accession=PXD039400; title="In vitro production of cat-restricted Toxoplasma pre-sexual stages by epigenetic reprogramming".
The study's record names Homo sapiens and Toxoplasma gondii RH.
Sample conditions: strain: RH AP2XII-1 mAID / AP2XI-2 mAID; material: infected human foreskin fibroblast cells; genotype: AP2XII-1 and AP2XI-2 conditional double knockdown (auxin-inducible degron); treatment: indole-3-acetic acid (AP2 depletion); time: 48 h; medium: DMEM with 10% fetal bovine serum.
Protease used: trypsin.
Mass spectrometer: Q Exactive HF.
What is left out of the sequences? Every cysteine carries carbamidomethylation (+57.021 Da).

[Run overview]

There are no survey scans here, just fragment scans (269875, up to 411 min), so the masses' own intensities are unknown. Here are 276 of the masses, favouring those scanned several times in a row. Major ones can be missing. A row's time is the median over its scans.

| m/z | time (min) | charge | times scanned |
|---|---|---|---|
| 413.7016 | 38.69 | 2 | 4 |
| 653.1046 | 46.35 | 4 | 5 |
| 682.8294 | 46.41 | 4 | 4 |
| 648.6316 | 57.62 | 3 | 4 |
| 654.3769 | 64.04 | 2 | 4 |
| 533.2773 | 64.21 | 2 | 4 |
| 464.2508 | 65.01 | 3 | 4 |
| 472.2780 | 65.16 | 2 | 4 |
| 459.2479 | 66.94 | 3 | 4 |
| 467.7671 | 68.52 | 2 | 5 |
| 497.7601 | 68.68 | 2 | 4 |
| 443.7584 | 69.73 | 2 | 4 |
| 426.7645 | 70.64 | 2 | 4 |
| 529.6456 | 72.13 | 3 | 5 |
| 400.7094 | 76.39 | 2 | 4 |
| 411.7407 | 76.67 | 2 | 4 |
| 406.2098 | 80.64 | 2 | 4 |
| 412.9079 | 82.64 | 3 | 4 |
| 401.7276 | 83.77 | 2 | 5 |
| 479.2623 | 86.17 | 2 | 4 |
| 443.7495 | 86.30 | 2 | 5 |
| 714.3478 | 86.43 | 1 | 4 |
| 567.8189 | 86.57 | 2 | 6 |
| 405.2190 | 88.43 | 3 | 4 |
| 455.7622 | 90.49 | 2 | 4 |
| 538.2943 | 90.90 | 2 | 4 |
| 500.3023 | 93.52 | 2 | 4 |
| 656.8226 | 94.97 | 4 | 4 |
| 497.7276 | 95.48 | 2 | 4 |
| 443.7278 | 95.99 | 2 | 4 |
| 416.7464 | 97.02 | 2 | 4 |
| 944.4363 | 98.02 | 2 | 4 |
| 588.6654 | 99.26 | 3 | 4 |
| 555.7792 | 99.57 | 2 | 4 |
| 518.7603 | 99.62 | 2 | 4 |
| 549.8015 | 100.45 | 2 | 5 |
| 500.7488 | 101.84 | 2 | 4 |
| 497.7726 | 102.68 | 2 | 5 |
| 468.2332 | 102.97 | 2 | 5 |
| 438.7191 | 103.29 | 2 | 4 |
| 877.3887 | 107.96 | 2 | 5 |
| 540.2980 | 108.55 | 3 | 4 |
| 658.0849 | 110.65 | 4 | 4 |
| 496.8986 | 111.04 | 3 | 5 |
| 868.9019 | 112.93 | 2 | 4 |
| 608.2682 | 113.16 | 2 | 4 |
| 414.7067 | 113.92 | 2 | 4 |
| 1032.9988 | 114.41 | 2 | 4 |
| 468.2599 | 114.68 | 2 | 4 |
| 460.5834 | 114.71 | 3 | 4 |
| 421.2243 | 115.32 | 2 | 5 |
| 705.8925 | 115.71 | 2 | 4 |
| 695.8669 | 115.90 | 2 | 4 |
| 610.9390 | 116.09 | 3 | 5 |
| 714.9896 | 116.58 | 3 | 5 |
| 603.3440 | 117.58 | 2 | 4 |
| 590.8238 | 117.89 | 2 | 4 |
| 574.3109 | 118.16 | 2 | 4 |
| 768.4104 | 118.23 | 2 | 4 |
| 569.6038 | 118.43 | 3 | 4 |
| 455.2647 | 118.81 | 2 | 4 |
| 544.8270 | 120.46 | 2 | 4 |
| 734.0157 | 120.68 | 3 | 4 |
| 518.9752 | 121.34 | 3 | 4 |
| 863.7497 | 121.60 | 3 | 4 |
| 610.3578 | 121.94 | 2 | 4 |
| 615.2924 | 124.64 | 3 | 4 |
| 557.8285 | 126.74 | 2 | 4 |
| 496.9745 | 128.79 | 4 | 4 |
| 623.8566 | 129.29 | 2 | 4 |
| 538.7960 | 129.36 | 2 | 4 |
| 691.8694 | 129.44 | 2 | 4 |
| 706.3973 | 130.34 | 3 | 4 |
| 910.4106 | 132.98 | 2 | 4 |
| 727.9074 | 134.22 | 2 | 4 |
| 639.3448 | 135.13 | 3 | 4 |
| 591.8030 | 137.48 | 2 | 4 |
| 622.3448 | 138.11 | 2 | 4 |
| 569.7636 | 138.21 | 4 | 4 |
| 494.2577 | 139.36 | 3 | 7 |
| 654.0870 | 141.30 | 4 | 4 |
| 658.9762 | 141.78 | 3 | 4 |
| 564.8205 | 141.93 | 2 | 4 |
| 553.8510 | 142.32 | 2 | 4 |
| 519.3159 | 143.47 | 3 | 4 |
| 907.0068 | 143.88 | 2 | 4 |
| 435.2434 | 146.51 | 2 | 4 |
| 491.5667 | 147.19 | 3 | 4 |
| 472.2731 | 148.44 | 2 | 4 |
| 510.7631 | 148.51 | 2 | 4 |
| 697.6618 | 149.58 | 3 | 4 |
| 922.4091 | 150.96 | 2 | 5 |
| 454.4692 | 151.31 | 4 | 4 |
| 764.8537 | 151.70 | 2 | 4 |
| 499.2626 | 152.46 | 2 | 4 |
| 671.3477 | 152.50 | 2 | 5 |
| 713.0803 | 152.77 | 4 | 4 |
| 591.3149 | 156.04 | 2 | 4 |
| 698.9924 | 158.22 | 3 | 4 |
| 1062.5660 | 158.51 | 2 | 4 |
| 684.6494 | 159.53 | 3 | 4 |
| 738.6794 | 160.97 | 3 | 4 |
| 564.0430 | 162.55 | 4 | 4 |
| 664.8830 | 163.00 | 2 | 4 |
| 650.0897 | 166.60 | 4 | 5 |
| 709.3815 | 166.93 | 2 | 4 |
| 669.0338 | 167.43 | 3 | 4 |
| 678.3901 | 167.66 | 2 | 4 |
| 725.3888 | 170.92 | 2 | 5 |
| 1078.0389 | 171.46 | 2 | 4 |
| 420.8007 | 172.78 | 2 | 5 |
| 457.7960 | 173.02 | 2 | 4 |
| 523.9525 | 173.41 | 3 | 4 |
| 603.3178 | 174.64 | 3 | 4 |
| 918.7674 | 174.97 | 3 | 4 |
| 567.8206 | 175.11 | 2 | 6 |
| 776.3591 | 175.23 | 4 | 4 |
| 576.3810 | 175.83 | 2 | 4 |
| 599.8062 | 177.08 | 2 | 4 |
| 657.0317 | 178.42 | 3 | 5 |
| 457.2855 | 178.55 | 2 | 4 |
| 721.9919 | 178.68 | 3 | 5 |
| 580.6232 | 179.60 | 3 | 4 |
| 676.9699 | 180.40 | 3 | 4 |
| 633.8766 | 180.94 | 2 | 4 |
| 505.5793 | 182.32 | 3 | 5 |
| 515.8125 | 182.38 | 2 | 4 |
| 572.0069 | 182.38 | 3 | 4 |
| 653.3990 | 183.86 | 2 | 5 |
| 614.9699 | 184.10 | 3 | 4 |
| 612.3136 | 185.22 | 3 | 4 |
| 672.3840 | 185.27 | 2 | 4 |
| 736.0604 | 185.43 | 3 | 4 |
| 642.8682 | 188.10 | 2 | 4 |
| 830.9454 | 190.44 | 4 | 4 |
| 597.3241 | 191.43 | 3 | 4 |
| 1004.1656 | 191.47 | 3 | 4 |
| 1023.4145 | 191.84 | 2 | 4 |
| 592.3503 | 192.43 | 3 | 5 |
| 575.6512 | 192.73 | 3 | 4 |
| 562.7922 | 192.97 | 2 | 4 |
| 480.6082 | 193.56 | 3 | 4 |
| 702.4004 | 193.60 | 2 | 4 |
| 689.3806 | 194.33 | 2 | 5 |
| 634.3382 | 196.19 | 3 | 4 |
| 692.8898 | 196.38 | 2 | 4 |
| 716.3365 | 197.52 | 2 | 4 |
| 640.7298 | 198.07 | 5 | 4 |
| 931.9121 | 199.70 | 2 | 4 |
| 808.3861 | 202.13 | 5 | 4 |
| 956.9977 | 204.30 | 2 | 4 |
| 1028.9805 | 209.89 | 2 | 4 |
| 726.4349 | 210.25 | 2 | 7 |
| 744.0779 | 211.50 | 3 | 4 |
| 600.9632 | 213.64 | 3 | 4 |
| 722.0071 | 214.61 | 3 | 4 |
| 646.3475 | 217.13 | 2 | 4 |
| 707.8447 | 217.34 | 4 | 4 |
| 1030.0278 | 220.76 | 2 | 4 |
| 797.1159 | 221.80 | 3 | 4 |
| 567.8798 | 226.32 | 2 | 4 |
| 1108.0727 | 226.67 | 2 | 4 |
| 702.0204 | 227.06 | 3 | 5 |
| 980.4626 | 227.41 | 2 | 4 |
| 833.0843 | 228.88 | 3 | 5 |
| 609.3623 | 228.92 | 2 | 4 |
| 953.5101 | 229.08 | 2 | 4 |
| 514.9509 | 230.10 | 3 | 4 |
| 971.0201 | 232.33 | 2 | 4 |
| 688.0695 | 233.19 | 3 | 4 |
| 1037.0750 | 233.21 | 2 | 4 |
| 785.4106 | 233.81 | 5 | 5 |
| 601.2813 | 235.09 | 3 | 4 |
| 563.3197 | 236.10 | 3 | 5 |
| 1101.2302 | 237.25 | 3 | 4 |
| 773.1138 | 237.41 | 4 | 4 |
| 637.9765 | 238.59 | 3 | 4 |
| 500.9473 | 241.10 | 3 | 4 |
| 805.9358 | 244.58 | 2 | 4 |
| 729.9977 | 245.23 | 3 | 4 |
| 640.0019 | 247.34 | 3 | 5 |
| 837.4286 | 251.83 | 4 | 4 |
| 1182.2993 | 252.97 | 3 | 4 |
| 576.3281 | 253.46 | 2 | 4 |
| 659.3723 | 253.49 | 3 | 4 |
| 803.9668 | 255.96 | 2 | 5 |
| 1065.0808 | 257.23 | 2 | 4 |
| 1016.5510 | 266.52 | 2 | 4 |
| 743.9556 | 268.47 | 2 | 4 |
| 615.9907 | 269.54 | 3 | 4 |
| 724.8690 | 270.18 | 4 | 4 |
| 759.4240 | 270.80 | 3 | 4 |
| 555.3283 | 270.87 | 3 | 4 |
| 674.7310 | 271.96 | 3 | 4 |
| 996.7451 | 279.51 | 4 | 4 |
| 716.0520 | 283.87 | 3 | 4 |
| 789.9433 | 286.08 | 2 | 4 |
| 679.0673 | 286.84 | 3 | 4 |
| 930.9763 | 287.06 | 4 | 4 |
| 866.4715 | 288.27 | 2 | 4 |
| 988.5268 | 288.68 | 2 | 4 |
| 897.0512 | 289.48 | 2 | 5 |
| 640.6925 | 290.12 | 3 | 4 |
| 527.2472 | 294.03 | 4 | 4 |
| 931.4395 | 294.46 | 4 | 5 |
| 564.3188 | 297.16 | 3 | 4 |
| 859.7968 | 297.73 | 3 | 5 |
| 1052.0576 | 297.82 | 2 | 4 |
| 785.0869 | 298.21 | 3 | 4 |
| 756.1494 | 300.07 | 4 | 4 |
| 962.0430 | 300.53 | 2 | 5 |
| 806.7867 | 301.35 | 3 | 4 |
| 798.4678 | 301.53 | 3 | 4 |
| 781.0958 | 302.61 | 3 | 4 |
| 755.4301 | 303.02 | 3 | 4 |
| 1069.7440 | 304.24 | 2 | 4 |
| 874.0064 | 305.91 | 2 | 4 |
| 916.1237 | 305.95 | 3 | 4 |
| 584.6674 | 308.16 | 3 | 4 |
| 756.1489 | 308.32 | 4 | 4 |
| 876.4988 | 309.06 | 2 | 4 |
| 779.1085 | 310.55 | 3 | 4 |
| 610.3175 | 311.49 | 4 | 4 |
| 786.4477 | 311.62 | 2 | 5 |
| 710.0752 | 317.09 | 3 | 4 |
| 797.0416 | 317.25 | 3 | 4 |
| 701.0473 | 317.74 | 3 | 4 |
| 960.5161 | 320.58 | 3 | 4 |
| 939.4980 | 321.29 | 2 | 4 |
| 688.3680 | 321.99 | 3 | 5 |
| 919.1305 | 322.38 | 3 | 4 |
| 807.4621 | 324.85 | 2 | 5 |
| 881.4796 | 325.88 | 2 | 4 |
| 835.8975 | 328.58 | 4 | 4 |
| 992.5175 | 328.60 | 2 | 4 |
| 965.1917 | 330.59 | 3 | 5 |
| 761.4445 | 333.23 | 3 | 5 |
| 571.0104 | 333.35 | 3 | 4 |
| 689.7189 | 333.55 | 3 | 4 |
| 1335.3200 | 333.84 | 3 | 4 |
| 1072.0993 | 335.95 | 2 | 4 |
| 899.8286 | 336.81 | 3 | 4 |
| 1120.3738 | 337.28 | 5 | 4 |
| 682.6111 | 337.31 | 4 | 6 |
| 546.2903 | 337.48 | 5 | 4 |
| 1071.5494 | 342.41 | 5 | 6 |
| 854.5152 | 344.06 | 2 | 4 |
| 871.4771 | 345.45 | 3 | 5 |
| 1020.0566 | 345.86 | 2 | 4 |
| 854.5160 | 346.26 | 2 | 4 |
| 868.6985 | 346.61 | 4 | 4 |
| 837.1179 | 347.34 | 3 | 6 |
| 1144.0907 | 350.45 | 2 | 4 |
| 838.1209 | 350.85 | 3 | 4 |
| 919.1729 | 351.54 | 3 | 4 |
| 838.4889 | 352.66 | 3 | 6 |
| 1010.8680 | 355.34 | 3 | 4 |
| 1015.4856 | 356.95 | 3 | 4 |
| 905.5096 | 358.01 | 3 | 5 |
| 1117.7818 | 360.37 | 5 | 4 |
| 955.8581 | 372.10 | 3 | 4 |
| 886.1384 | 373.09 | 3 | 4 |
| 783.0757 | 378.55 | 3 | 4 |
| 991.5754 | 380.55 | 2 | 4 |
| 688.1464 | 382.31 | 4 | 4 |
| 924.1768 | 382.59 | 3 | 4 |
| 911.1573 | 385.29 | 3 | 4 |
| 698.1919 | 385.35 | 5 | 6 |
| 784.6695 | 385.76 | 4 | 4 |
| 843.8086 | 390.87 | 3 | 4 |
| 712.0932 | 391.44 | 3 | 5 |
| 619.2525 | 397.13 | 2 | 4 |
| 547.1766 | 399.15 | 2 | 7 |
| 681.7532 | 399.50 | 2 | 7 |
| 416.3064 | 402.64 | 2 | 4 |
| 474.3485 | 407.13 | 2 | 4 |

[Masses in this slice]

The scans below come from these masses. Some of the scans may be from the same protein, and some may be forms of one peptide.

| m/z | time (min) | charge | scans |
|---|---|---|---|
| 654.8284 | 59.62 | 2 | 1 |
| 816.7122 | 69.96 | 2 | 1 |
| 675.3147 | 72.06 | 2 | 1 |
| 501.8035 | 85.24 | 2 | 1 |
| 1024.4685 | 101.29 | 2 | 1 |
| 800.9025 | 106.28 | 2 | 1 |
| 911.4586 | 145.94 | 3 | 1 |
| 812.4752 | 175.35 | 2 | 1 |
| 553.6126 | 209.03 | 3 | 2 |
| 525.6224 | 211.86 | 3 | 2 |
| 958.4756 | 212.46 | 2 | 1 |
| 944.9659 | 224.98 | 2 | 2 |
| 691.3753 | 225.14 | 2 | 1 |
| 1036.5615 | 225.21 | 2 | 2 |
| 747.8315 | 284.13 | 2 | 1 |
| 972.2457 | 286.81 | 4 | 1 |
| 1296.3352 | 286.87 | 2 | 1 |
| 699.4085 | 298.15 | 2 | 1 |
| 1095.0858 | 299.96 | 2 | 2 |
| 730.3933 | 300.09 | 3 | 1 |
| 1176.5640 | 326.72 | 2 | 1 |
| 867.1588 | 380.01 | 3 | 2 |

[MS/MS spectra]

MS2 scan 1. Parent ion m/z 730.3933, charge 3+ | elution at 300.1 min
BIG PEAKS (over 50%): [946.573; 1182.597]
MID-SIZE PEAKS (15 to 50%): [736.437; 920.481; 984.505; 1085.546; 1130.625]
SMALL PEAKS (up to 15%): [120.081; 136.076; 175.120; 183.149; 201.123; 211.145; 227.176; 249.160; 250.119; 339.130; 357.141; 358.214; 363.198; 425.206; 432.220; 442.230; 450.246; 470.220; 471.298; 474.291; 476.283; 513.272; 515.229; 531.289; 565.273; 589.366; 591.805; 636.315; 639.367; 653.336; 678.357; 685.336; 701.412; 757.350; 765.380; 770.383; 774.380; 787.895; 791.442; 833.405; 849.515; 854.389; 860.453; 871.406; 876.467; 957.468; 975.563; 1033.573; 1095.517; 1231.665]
Assignments: y8 at 946.57 | y6 at 736.44 | b7-17 at 757.35 | y7 at 849.52 | int(PGSD) at 357.14 | b7 at 774.38 | y5 at 589.37 | b4 at 442.23 | b4-17 at 425.21 | y4 at 476.28 | F immonium at 120.08 | b6-18 at 685.34 | int(PIF) at 358.21 | y3 at 363.20 | y1 at 175.12 | int(IPIF) at 471.30
Putative peptide: QIEAFNAPGSDIPIFLLSTR (confidence 0.90)

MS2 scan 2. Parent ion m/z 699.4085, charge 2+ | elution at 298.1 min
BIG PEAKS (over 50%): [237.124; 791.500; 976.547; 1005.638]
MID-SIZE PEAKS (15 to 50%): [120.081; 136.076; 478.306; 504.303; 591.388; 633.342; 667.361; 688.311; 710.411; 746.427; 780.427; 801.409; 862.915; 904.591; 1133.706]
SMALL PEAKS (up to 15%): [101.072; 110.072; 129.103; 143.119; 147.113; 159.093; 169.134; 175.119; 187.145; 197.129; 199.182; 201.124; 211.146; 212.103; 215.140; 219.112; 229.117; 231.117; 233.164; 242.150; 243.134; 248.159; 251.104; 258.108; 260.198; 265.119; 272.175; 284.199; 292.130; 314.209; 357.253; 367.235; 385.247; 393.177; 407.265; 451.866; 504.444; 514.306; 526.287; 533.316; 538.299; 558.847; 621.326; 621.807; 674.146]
Assignments: y9 at 1005.64 | y7 at 791.50 | a2 at 237.12 | y5 at 591.39 | y10 at 1133.71 | y8 at 904.59 | y4 at 478.31 | Y immonium at 136.08 | F immonium at 120.08 | y3 at 407.27 | b2 at 265.12 | int(SLLA) at 385.25 | int(YQ) at 292.13 | y1 at 147.11 | y1-18 at 129.10 | y2 at 260.20 | b3 at 393.18 | int(IS) at 201.12 | int(AF) at 219.11 | int(ISL) at 314.21 | int(TI-18) at 197.13 | int(TI) at 215.14 | int(TI-28) at 187.15 | Q immonium at 101.07
Putative peptide: TYQTISLLAFLK (confidence 0.99)

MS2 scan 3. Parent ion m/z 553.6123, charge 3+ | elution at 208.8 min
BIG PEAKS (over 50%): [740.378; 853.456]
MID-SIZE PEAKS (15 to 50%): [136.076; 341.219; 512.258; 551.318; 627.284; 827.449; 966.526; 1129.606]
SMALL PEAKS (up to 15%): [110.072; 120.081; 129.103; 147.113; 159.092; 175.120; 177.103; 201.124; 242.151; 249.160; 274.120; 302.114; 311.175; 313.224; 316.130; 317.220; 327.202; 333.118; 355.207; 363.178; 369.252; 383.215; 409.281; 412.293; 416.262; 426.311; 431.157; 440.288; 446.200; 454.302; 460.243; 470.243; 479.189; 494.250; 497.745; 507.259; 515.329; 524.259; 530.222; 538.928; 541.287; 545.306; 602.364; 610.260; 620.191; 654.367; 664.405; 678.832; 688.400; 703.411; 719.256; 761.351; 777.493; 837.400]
Assignments: y7 at 853.46 | y6 at 740.38 | y9 at 1129.61 | y8 at 966.53 | y5 at 627.28 | y4 at 512.26 | Y immonium at 136.08 | y1 at 175.12 | int(DWE) at 431.16 | y5-17 at 610.26 | int(WEY) at 479.19 | W immonium at 159.09 | int(DW) at 302.11 | int(WE) at 316.13 | b4 at 530.22 | y3 at 383.22 | y4-18 at 494.25 | H immonium at 110.07 | int(DW-28) at 274.12
Putative peptide: VDWEYIIIDEAHR (confidence 0.99)

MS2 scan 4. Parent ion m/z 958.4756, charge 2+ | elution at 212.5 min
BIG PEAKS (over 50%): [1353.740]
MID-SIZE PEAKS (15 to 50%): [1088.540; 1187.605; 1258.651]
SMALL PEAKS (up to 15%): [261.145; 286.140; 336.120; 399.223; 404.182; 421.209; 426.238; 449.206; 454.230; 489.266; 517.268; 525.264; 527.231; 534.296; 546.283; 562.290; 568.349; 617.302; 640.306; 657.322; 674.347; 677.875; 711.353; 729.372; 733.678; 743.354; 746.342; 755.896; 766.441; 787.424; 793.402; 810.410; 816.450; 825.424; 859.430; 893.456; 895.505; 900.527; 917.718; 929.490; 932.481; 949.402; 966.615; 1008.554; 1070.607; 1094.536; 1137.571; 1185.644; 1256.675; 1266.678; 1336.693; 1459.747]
Assignments: y11 at 1258.65 | y10 at 1187.61 | y9 at 1088.54 | y6 at 746.34 | y7 at 859.43 | y5 at 617.30 | b7-18 at 711.35 | b6-18 at 640.31 | b8-18 at 810.41 | b5-18 at 527.23
Putative peptide: EAWASLAVQTLEAQNER (confidence 0.90)

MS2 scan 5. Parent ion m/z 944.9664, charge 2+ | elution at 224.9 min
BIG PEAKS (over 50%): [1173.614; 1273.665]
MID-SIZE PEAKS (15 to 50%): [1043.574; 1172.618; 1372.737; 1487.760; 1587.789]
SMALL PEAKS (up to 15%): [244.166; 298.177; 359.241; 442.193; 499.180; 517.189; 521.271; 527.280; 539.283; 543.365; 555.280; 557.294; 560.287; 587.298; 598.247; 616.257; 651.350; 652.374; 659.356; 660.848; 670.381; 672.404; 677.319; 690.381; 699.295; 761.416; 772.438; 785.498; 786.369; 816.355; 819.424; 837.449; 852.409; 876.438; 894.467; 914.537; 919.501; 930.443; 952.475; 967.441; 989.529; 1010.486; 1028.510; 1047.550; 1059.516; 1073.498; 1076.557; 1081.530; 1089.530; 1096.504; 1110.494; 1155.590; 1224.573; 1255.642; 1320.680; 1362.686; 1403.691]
Assignments: y11 at 1273.67 | y13 at 1487.76 | y12 at 1372.74 | y10 at 1172.62 | y9 at 1043.57 | y8 at 914.54 | y10-17 at 1155.59 | b6 at 517.19 | y6 at 672.40 | y5 at 543.37 | b6-18 at 499.18 | b8-18 at 699.30 | y3 at 359.24 | b7 at 616.26 | b7-18 at 598.25
Putative peptide: SGAGEDVTEEELEAILAR (confidence 0.99)
Apparently also in the isolation window: TSATLTIPQTDLPEADQQFLVGCVPK, charge 3, m/z 943.82; its peaks: y2 at 244.17 | y5 at 560.29 | y6 at 659.36 | y7 at 772.44 | y14 at 1587.79

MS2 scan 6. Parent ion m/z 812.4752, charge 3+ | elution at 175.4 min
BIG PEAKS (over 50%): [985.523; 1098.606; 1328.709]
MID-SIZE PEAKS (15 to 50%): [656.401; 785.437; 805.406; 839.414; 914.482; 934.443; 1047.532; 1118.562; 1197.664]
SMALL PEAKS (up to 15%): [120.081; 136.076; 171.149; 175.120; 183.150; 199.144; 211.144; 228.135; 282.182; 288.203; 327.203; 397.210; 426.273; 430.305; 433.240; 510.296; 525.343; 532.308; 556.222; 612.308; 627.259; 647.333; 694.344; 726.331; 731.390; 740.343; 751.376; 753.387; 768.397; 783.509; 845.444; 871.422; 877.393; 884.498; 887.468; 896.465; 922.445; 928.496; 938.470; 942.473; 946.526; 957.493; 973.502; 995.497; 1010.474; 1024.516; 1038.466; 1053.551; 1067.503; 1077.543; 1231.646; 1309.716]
Assignments: nothing assigned
Putative peptide: no confident match
Part of the spectrum fits: ALIPLALEGTDVGQTK, charge 2, m/z 813.46; its peaks: y4 at 433.24 | y5 at 532.31 | y6 at 647.33 | y8 at 805.41 | y9 at 934.44 | y10 at 1047.53 | y11 at 1118.56 | y12 at 1231.65 | y13 at 1328.71

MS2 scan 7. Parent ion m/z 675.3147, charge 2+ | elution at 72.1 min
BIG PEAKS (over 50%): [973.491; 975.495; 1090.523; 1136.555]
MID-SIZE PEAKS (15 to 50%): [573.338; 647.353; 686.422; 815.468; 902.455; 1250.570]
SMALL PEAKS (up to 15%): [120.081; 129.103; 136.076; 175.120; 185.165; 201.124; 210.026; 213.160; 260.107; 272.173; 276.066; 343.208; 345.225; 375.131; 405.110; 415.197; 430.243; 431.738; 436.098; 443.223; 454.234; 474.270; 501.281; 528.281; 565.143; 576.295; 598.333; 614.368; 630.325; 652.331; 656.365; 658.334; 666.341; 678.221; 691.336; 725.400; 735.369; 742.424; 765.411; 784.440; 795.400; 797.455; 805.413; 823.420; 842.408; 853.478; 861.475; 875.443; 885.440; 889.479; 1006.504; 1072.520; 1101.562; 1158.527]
Assignments: y9 at 1090.52 | y8 at 975.50 | y6 at 686.42 | y7 at 815.47 | y5 at 573.34 | y4 at 474.27 | y9-18 at 1072.52 | y3 at 345.23 | y1 at 175.12 | y7-18 at 797.46 | int(CD) at 276.07 | int(CDC) at 436.10 | b2 at 260.11 | int(CDCE) at 565.14 | b3 at 375.13 | int(DCE) at 405.11
Putative peptide: VCDCELVEAVR (confidence 0.99)
Apparently also in the isolation window: VLYACQLASAPR, charge 2, m/z 674.86; its peaks: b2 at 213.16 | y2 at 272.17 | y3 at 343.21 | y4 at 430.24 | y5 at 501.28 | y6 at 614.37 | y7 at 742.42 | y8 at 902.46 | y9 at 973.49 | b9 at 1006.50 | y10 at 1136.56

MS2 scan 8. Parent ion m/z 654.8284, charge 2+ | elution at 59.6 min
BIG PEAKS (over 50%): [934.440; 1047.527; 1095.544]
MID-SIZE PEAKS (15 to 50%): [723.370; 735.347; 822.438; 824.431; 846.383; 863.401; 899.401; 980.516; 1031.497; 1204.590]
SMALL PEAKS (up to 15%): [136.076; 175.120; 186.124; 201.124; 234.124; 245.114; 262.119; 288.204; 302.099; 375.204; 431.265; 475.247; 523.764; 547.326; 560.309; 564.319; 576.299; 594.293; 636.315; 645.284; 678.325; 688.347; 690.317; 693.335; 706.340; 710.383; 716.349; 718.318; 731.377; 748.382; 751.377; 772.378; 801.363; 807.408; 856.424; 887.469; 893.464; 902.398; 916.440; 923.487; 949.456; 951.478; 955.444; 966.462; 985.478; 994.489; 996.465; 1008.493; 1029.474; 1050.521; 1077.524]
Assignments: y10 at 1095.54 | y9 at 980.52 | y7 at 824.43 | y10-18 at 1077.52 | y6 at 710.38 | y7-17 at 807.41 | a2 at 186.12 | y1 at 175.12 | y8 at 923.49 | y5 at 547.33 | b9-18 at 902.40 | Y immonium at 136.08
Putative peptide: NVDGVNYASITR (confidence 0.90)
Apparently also in the isolation window: NFIAQGPYENR, charge 2, m/z 654.82; its peaks: b2 at 262.12 | b3 at 375.20 | y5 at 678.33 | y6 at 735.35 | y7 at 863.40 | y8 at 934.44 | y9 at 1047.53

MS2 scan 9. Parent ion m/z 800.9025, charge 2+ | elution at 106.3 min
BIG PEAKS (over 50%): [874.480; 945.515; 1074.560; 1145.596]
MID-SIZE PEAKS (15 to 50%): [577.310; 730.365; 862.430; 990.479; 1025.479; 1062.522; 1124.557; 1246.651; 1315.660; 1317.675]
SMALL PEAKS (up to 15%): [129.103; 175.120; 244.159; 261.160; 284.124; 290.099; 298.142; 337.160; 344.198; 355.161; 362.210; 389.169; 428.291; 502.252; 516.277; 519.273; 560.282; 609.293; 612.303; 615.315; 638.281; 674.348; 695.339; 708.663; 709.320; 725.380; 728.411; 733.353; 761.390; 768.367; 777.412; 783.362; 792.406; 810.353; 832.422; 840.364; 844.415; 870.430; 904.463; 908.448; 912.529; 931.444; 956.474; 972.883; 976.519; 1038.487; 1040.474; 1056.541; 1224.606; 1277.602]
Assignments: y8 at 874.48 | y11 at 1145.60 | y9 at 945.52 | y10 at 1074.56 | y12 at 1246.65 | y5 at 577.31 | y13 at 1317.68 | y10-18 at 1056.54 | b3 at 284.12 | b7-18 at 638.28 | y5-17 at 560.28 | y12-17^2+ at 615.32 | y1 at 175.12 | int(PEA) at 298.14 | b8-18 at 709.32 | b4 at 355.16
Putative peptide: GPEATAEAPSLPGFTR (confidence 0.99)

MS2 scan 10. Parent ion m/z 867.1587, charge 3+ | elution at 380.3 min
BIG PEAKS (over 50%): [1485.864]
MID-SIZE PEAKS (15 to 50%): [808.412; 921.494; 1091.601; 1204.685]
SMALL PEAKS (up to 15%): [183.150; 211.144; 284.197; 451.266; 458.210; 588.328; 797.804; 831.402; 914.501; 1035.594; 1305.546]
Assignments: y13 at 1485.86 | y9 at 1091.60 | y6 at 808.41 | y10 at 1204.69 | y7 at 921.49 | y3 at 451.27 | y4 at 588.33 | int(LP) at 211.14 | b3 at 284.20 | int(LP-28) at 183.15
Putative peptide: GILPLVGM(+15.99)AM(+15.99)VPALLGLIGYHLYR (confidence 0.90)

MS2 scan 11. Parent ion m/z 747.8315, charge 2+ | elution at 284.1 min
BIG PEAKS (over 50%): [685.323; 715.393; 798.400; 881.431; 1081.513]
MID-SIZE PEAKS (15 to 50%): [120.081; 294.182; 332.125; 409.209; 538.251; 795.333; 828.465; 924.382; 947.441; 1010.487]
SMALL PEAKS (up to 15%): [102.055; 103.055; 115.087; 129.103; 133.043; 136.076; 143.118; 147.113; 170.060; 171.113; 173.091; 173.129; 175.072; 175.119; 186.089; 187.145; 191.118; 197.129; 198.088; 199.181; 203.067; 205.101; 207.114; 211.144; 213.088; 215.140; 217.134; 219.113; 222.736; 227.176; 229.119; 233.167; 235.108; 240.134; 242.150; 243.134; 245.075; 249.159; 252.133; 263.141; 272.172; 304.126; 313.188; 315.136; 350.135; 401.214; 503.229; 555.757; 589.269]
Assignments: y5 at 685.32 | y6 at 798.40 | y8-64 at 1010.49 | F immonium at 120.08 | b3-18 at 332.13 | y2 at 294.18 | y4 at 538.25 | y3 at 409.21 | y1-18 at 129.10 | y1 at 147.11 | b3 at 350.14 | b2 at 203.07 | a2 at 175.07 | E immonium at 102.06
Putative peptide: DSFAEM(+15.99)LFEDFK (confidence 0.99)

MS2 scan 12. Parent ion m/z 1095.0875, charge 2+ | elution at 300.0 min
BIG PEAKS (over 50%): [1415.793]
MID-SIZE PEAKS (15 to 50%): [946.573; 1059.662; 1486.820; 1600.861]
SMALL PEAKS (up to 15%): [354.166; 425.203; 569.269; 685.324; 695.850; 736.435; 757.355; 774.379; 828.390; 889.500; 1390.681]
The same neutral mass as scan 1, at another charge and at about the same time. Recurring here: scan 1's b7, y6 and y8.
Assignments: y13 at 1415.79 | y9 at 1059.66 | y15 at 1600.86 | y8 at 946.57 | y14 at 1486.82 | b7-17 at 757.36 | b4-17 at 425.20 | b3-17 at 354.17 | y6 at 736.44 | b7 at 774.38 | b6-18 at 685.32
Putative peptide: QIEAFNAPGSDIPIFLLSTR (confidence 0.90)

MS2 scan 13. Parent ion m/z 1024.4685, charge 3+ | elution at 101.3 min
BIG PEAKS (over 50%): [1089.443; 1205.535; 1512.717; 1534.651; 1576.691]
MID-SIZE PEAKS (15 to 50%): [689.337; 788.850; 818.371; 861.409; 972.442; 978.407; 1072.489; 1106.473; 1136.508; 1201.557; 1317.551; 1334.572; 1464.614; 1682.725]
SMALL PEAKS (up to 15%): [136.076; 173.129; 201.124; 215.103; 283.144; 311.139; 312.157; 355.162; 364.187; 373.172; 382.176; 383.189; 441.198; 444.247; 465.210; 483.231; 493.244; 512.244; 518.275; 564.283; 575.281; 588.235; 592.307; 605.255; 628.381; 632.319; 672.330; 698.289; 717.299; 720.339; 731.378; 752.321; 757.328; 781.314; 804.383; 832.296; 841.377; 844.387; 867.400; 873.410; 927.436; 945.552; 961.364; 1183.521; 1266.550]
Assignments: nothing assigned
Putative peptide: no reliable match
Part of the spectrum fits: TVYFAEEVQCEGNSFHK, charge 2, m/z 1022.96; its peaks: b2 at 201.12 | b3 at 364.19 | y4 at 518.28 | y5 at 632.32 | y6 at 689.34 | y8 at 978.41 | y9 at 1106.47 | y10 at 1205.54 | y11 at 1334.57 | y13 at 1534.65

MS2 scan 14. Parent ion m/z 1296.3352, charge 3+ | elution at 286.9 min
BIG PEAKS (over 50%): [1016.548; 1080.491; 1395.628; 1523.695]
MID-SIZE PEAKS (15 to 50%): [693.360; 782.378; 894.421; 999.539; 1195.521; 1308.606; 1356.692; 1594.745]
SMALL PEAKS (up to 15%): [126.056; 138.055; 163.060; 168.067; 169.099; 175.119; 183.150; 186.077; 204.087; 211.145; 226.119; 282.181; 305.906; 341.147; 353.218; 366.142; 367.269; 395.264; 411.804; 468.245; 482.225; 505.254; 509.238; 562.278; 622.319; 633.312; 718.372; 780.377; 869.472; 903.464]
Assignments: y16 at 1523.70 | y11 at 1080.49 | y14 at 1395.63 | b8 at 1016.55 | y12 at 1195.52 | y17 at 1594.75 | b11 at 1356.69 | y13 at 1308.61 | y9 at 894.42 | b12-18^2+ at 718.37 | b7 at 903.46 | y5 at 562.28 | int(PQDPAL) at 622.32 | y7 at 780.38 | y6 at 633.31 | int(PQDPA) at 509.24 | int(PQD) at 341.15 | y4 at 505.25 | int(LAPL) at 395.26 | int(PALA) at 353.22 | int(LP) at 211.15 | int(PAL) at 282.18 | y1 at 175.12 | int(PQ) at 226.12 | int(LP-28) at 183.15 | int(PA) at 169.10
Putative peptide: FKEELQQLPQDPALAPLLASTAGASLDGEGGFAGGCLR picked at isotope +2 (confidence 0.90)

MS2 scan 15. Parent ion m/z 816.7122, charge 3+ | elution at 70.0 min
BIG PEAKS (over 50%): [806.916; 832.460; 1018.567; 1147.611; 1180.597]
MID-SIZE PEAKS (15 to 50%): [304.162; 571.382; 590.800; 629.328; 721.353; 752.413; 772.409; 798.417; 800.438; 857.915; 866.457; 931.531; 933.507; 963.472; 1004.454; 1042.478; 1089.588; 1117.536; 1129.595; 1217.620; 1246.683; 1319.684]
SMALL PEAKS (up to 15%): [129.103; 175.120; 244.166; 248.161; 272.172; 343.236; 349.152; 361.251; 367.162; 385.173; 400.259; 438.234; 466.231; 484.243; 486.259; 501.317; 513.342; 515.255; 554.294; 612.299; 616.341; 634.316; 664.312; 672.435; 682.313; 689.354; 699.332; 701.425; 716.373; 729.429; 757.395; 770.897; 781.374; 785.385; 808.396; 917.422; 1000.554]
Assignments: y11 at 1180.60 | y17^2+ at 857.92 | y11^2+ at 590.80 | y14^2+ at 721.35 | y12^2+ at 634.32 | y1 at 175.12 | y7 at 729.43 | y6 at 616.34 | y5 at 501.32
Putative peptide: DGTCAQVSSVSSSPCGHLDAAALR picked at isotope +2 (confidence 0.90)

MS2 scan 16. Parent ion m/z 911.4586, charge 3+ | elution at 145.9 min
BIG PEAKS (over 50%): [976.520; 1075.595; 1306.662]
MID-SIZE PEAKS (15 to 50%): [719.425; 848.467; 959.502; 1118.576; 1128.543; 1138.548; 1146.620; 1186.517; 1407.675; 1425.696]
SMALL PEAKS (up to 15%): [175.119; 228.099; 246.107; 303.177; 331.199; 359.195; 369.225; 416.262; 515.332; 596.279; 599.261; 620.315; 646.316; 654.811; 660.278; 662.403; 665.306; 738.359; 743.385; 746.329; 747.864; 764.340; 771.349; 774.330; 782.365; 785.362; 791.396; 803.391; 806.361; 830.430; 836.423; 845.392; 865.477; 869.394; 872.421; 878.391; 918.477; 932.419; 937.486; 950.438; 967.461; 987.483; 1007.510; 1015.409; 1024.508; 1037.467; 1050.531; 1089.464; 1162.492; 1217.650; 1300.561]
Assignments: y8 at 976.52 | y11 at 1306.66 | y9 at 1075.60 | y6 at 719.43 | y7 at 848.47 | y10 at 1146.62 | b15-18 at 1407.68 | y8-17 at 959.50 | b15 at 1425.70 | b12 at 1138.55 | y21-18^2+ at 1128.54 | y4 at 515.33 | y3 at 416.26 | a4 at 331.20 | b11 at 1024.51 | y5 at 662.40 | b4 at 359.20 | b10 at 937.49 | b8 at 743.39 | y13-17^2+ at 738.36 | b3 at 246.11 | y1 at 175.12 | b3-18 at 228.10 | y2 at 303.18 | b14-18^2+ at 654.81
Putative peptide: TSGIVADVGHSNTSVCAVQEGFVLQR picked at isotope +1 (confidence 0.99)

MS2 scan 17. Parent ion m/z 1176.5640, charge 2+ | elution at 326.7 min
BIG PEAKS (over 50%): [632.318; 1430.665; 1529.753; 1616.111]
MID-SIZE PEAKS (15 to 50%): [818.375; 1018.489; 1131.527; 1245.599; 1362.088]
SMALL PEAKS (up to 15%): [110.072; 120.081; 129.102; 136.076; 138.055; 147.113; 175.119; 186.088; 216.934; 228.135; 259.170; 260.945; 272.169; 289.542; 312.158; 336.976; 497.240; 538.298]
Assignments: nothing assigned
Putative peptide: no reliable match

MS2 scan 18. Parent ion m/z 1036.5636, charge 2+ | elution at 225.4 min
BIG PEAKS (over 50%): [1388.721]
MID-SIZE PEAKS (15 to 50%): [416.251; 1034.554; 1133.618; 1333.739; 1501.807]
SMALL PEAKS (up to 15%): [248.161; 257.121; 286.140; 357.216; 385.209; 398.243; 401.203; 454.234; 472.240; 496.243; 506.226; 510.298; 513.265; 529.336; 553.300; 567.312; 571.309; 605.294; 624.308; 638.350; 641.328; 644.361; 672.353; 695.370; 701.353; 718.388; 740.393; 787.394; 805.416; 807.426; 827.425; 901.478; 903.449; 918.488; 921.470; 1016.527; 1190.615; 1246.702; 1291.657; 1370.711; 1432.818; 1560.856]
Assignments: y14 at 1388.72 | y15 at 1501.81 | b5 at 472.24 | y13 at 1291.66 | b6 at 571.31 | y12 at 1190.62 | y7 at 805.42 | y6 at 718.39 | y14-18 at 1370.71 | y8 at 918.49 | b6-18 at 553.30 | b5-18 at 454.23 | y8-17 at 901.48 | b4 at 401.20 | int(TLAA) at 357.22 | y6-17 at 701.35
Putative peptide: DTLAAVIPTGGGTLSPGFLER (confidence 0.90)
Apparently also in the isolation window: GIDVQQVSLVINYDLPATK, charge 2, m/z 1037.07; its peaks: y2 at 248.16 | b3 at 286.14 | b4 at 385.21 | y4 at 416.25 | b5 at 513.27 | y5 at 529.34 | b6 at 641.33 | y6 at 644.36 | b7 at 740.39 | y7 at 807.43 | b8 at 827.43 | y8 at 921.47 | y9 at 1034.55 | y10 at 1133.62 | y11 at 1246.70 | y12 at 1333.74 | y14 at 1560.86

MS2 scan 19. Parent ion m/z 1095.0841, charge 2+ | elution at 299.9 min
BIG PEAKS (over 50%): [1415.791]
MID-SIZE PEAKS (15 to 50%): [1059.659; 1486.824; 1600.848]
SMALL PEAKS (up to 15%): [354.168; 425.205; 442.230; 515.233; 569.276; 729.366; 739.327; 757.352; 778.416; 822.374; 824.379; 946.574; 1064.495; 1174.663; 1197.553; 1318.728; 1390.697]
Same precursor as scan 12 and at about the same time. Shared peaks include that scan's y8, y9, y13 and y14.
Assignments: y13 at 1415.79 | y14 at 1486.82 | y9 at 1059.66 | y8 at 946.57 | b7-17 at 757.35 | y12 at 1318.73 | b4-17 at 425.21 | b3-17 at 354.17 | b4 at 442.23
Putative peptide: QIEAFNAPGSDIPIFLLSTR (confidence 0.90)

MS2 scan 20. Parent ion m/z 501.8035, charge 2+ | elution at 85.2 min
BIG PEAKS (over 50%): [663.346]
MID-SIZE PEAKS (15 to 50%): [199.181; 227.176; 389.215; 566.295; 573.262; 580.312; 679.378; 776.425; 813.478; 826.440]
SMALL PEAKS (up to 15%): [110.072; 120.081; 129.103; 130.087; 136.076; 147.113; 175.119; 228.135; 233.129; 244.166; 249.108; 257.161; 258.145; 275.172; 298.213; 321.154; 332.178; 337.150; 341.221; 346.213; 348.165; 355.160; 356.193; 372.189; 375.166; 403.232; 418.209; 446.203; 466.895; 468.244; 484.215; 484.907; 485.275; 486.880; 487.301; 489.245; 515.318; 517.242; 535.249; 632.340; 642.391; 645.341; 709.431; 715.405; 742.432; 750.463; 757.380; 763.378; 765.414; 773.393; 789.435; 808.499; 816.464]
Assignments: y7 at 663.35 | y6 at 566.30 | a2 at 199.18 | y8 at 776.43 | b2 at 227.18 | y5 at 403.23 | int(PYGGAA) at 517.24 | int(PYGGA) at 446.20 | y1-18 at 129.10 | y1 at 147.11 | y7^2+ at 332.18 | int(PYGG) at 375.17 | Y immonium at 136.08 | y1-17 at 130.09 | y4 at 346.21
Putative peptide: LLIPYGGAAK (confidence 0.98)

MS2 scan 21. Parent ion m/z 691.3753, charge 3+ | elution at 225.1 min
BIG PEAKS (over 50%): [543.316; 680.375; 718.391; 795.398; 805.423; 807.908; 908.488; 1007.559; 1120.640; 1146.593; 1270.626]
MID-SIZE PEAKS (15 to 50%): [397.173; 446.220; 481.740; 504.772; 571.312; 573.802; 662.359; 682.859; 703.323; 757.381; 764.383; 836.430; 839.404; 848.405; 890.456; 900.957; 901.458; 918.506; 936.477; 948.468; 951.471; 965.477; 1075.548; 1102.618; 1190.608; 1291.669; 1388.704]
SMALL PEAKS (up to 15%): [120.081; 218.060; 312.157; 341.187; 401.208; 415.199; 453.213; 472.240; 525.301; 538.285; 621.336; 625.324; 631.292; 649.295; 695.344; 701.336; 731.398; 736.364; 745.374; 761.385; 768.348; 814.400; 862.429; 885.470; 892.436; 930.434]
Same neutral mass as scan 18, in a different charge state and at about the same time. Shared peaks include that scan's b5, b6, y6, y7, y8, y12, y13 and y14.
Assignments: a6 at 543.32 | y6 at 718.39 | y7 at 805.42 | y12 at 1190.61 | y14 at 1388.70 | y8 at 918.51 | y13 at 1291.67 | b6 at 571.31 | y5 at 621.34 | b5 at 472.24 | b3-18 at 312.16 | F immonium at 120.08 | b4 at 401.21
Putative peptide: DTLAAVIPTGGGTLSPGFLER (confidence 0.99)

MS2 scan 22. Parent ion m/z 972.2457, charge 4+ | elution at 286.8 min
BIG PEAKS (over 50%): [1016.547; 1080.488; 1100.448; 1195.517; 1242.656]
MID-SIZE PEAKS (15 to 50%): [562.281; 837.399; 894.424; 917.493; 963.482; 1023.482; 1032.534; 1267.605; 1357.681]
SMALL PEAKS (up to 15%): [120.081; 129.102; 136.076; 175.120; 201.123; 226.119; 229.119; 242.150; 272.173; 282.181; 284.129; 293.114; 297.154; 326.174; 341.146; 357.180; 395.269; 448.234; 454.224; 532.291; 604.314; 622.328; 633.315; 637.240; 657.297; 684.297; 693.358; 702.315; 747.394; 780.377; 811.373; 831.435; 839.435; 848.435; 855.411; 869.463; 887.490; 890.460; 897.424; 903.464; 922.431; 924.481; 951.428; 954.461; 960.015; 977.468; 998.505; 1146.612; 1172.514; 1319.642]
Assignments: y12 at 1195.52 | b8 at 1016.55 | y11 at 1080.49 | y9 at 894.42 | y10 at 1023.48 | y8 at 837.40 | y5 at 562.28 | b17^2+ at 960.02 | b7 at 903.46 | y6 at 633.32 | y7 at 780.38 | y3 at 448.23 | int(PQD) at 341.15 | y1 at 175.12 | F immonium at 120.08 | int(PAL) at 282.18
Putative peptide: FKEELQQLPQDPALAPLLASTAGASLDGEGGFAGGCLR picked at isotope +1 (confidence 0.65) or FKEELQQLPQ(+0.98)DPALAPLLASTAGASLDGEGGFAGGCLR (confidence 0.25)

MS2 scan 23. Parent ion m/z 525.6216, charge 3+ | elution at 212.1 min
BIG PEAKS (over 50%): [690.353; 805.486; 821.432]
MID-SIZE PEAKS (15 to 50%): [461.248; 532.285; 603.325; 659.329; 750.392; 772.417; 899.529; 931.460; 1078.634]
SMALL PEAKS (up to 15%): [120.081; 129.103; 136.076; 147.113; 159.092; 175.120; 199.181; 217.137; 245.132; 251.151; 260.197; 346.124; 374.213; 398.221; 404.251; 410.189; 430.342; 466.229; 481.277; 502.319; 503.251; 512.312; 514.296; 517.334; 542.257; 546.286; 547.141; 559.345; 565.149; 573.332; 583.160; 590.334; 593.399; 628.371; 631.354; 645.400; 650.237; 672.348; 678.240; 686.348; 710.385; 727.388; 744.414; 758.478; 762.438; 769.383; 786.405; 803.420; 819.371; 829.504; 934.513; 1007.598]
Assignments: y8 at 690.35 | b6 at 772.42 | b5 at 659.33 | y7 at 603.33 | y6 at 532.29 | y5 at 461.25 | y8-18 at 672.35 | F immonium at 120.08 | b3 at 398.22 | y1 at 175.12 | y4 at 374.21 | y9-17 at 786.41 | b2 at 251.15
Putative peptide: LHFFNLLSAASAGAR (confidence 0.99)

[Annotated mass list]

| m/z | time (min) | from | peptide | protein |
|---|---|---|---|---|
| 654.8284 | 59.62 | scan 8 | NVDGVNYASITR | CTSZ |
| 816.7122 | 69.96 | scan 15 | DGTCAQVSSVSSSPCGHLDAAALR picked at isotope +2 | SWI/SNF-related matrix-associated actin-dependent regulator of chromatin, putative (A0A125YKZ7) |
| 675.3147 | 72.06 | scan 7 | VCDCELVEAVR | Actin-like protein 3b, putative (A0A0F7VFA1) |
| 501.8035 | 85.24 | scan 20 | LLIPYGGAAK | SWI/SNF-related matrix-associated actin-dependent regulator of chromatin, putative (A0A125YKZ7) |
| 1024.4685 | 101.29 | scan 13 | unknown | - |
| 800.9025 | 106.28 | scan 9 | GPEATAEAPSLPGFTR | Actin-like protein 3b, putative (A0A0F7VFA1) |
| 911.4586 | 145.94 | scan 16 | TSGIVADVGHSNTSVCAVQEGFVLQR picked at isotope +1 | Actin-like protein 3b, putative (A0A0F7VFA1) |
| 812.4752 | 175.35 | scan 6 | unknown | - |
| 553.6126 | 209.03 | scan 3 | VDWEYIIIDEAHR | SWI/SNF-related matrix-associated actin-dependent regulator of chromatin, putative (A0A125YKZ7) |
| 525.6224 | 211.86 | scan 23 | LHFFNLLSAASAGAR | Actin-like protein 3b, putative (A0A0F7VFA1) |
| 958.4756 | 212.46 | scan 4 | EAWASLAVQTLEAQNER | SWI/SNF-related matrix-associated actin-dependent regulator of chromatin, putative (A0A125YKZ7) |
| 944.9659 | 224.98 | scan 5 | SGAGEDVTEEELEAILAR | SWI/SNF-related matrix-associated actin-dependent regulator of chromatin, putative (A0A125YKZ7) |
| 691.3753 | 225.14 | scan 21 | DTLAAVIPTGGGTLSPGFLER | Actin-like protein 3b, putative (A0A0F7VFA1) |
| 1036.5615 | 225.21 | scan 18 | DTLAAVIPTGGGTLSPGFLER | Actin-like protein 3b, putative (A0A0F7VFA1) |
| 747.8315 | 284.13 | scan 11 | DSFAEM(+15.99)LFEDFK | Actin-like protein 3b, putative (A0A0F7VFA1) |
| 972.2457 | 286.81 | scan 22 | FKEELQQLPQDPALAPLLASTAGASLDGEGGFAGGCLR picked at isotope +1 (uncertain) | Actin-like protein 3b, putative (A0A0F7VFA1) |
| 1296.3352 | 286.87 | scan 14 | FKEELQQLPQDPALAPLLASTAGASLDGEGGFAGGCLR picked at isotope +2 | Actin-like protein 3b, putative (A0A0F7VFA1) |
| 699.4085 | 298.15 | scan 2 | TYQTISLLAFLK | SWI/SNF-related matrix-associated actin-dependent regulator of chromatin, putative (A0A125YKZ7) |
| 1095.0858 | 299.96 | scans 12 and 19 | QIEAFNAPGSDIPIFLLSTR | SWI/SNF-related matrix-associated actin-dependent regulator of chromatin, putative (A0A125YKZ7) |
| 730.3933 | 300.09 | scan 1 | QIEAFNAPGSDIPIFLLSTR | SWI/SNF-related matrix-associated actin-dependent regulator of chromatin, putative (A0A125YKZ7) |
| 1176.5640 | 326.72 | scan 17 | unknown | - |
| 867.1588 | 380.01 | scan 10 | GILPLVGM(+15.99)AM(+15.99)VPALLGLIGYHLYR | FKBP11 |

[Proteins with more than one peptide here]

- Scans 1, 2, 3, 4, 5, 12, 15, 19 and 20: 7 peptides of SWI/SNF-related matrix-associated actin-dependent regulator of chromatin, putative (BN1205_059090, A0A125YKZ7, Toxoplasma gondii). These scans cover residues 26-49, 289-300, 440-452, 694-713, 819-836, 887-903 and 1080-1089 of its 1249 residues.
- Scans 7, 9, 11, 14, 16, 18, 21, 22 and 23: 7 peptides of Actin-like protein 3b, putative (BN1205_002890, A0A0F7VFA1, Toxoplasma gondii). These scans cover residues 197-208, 228-253, 329-344, 483-497, 507-517 and 529-587 of its 638 residues.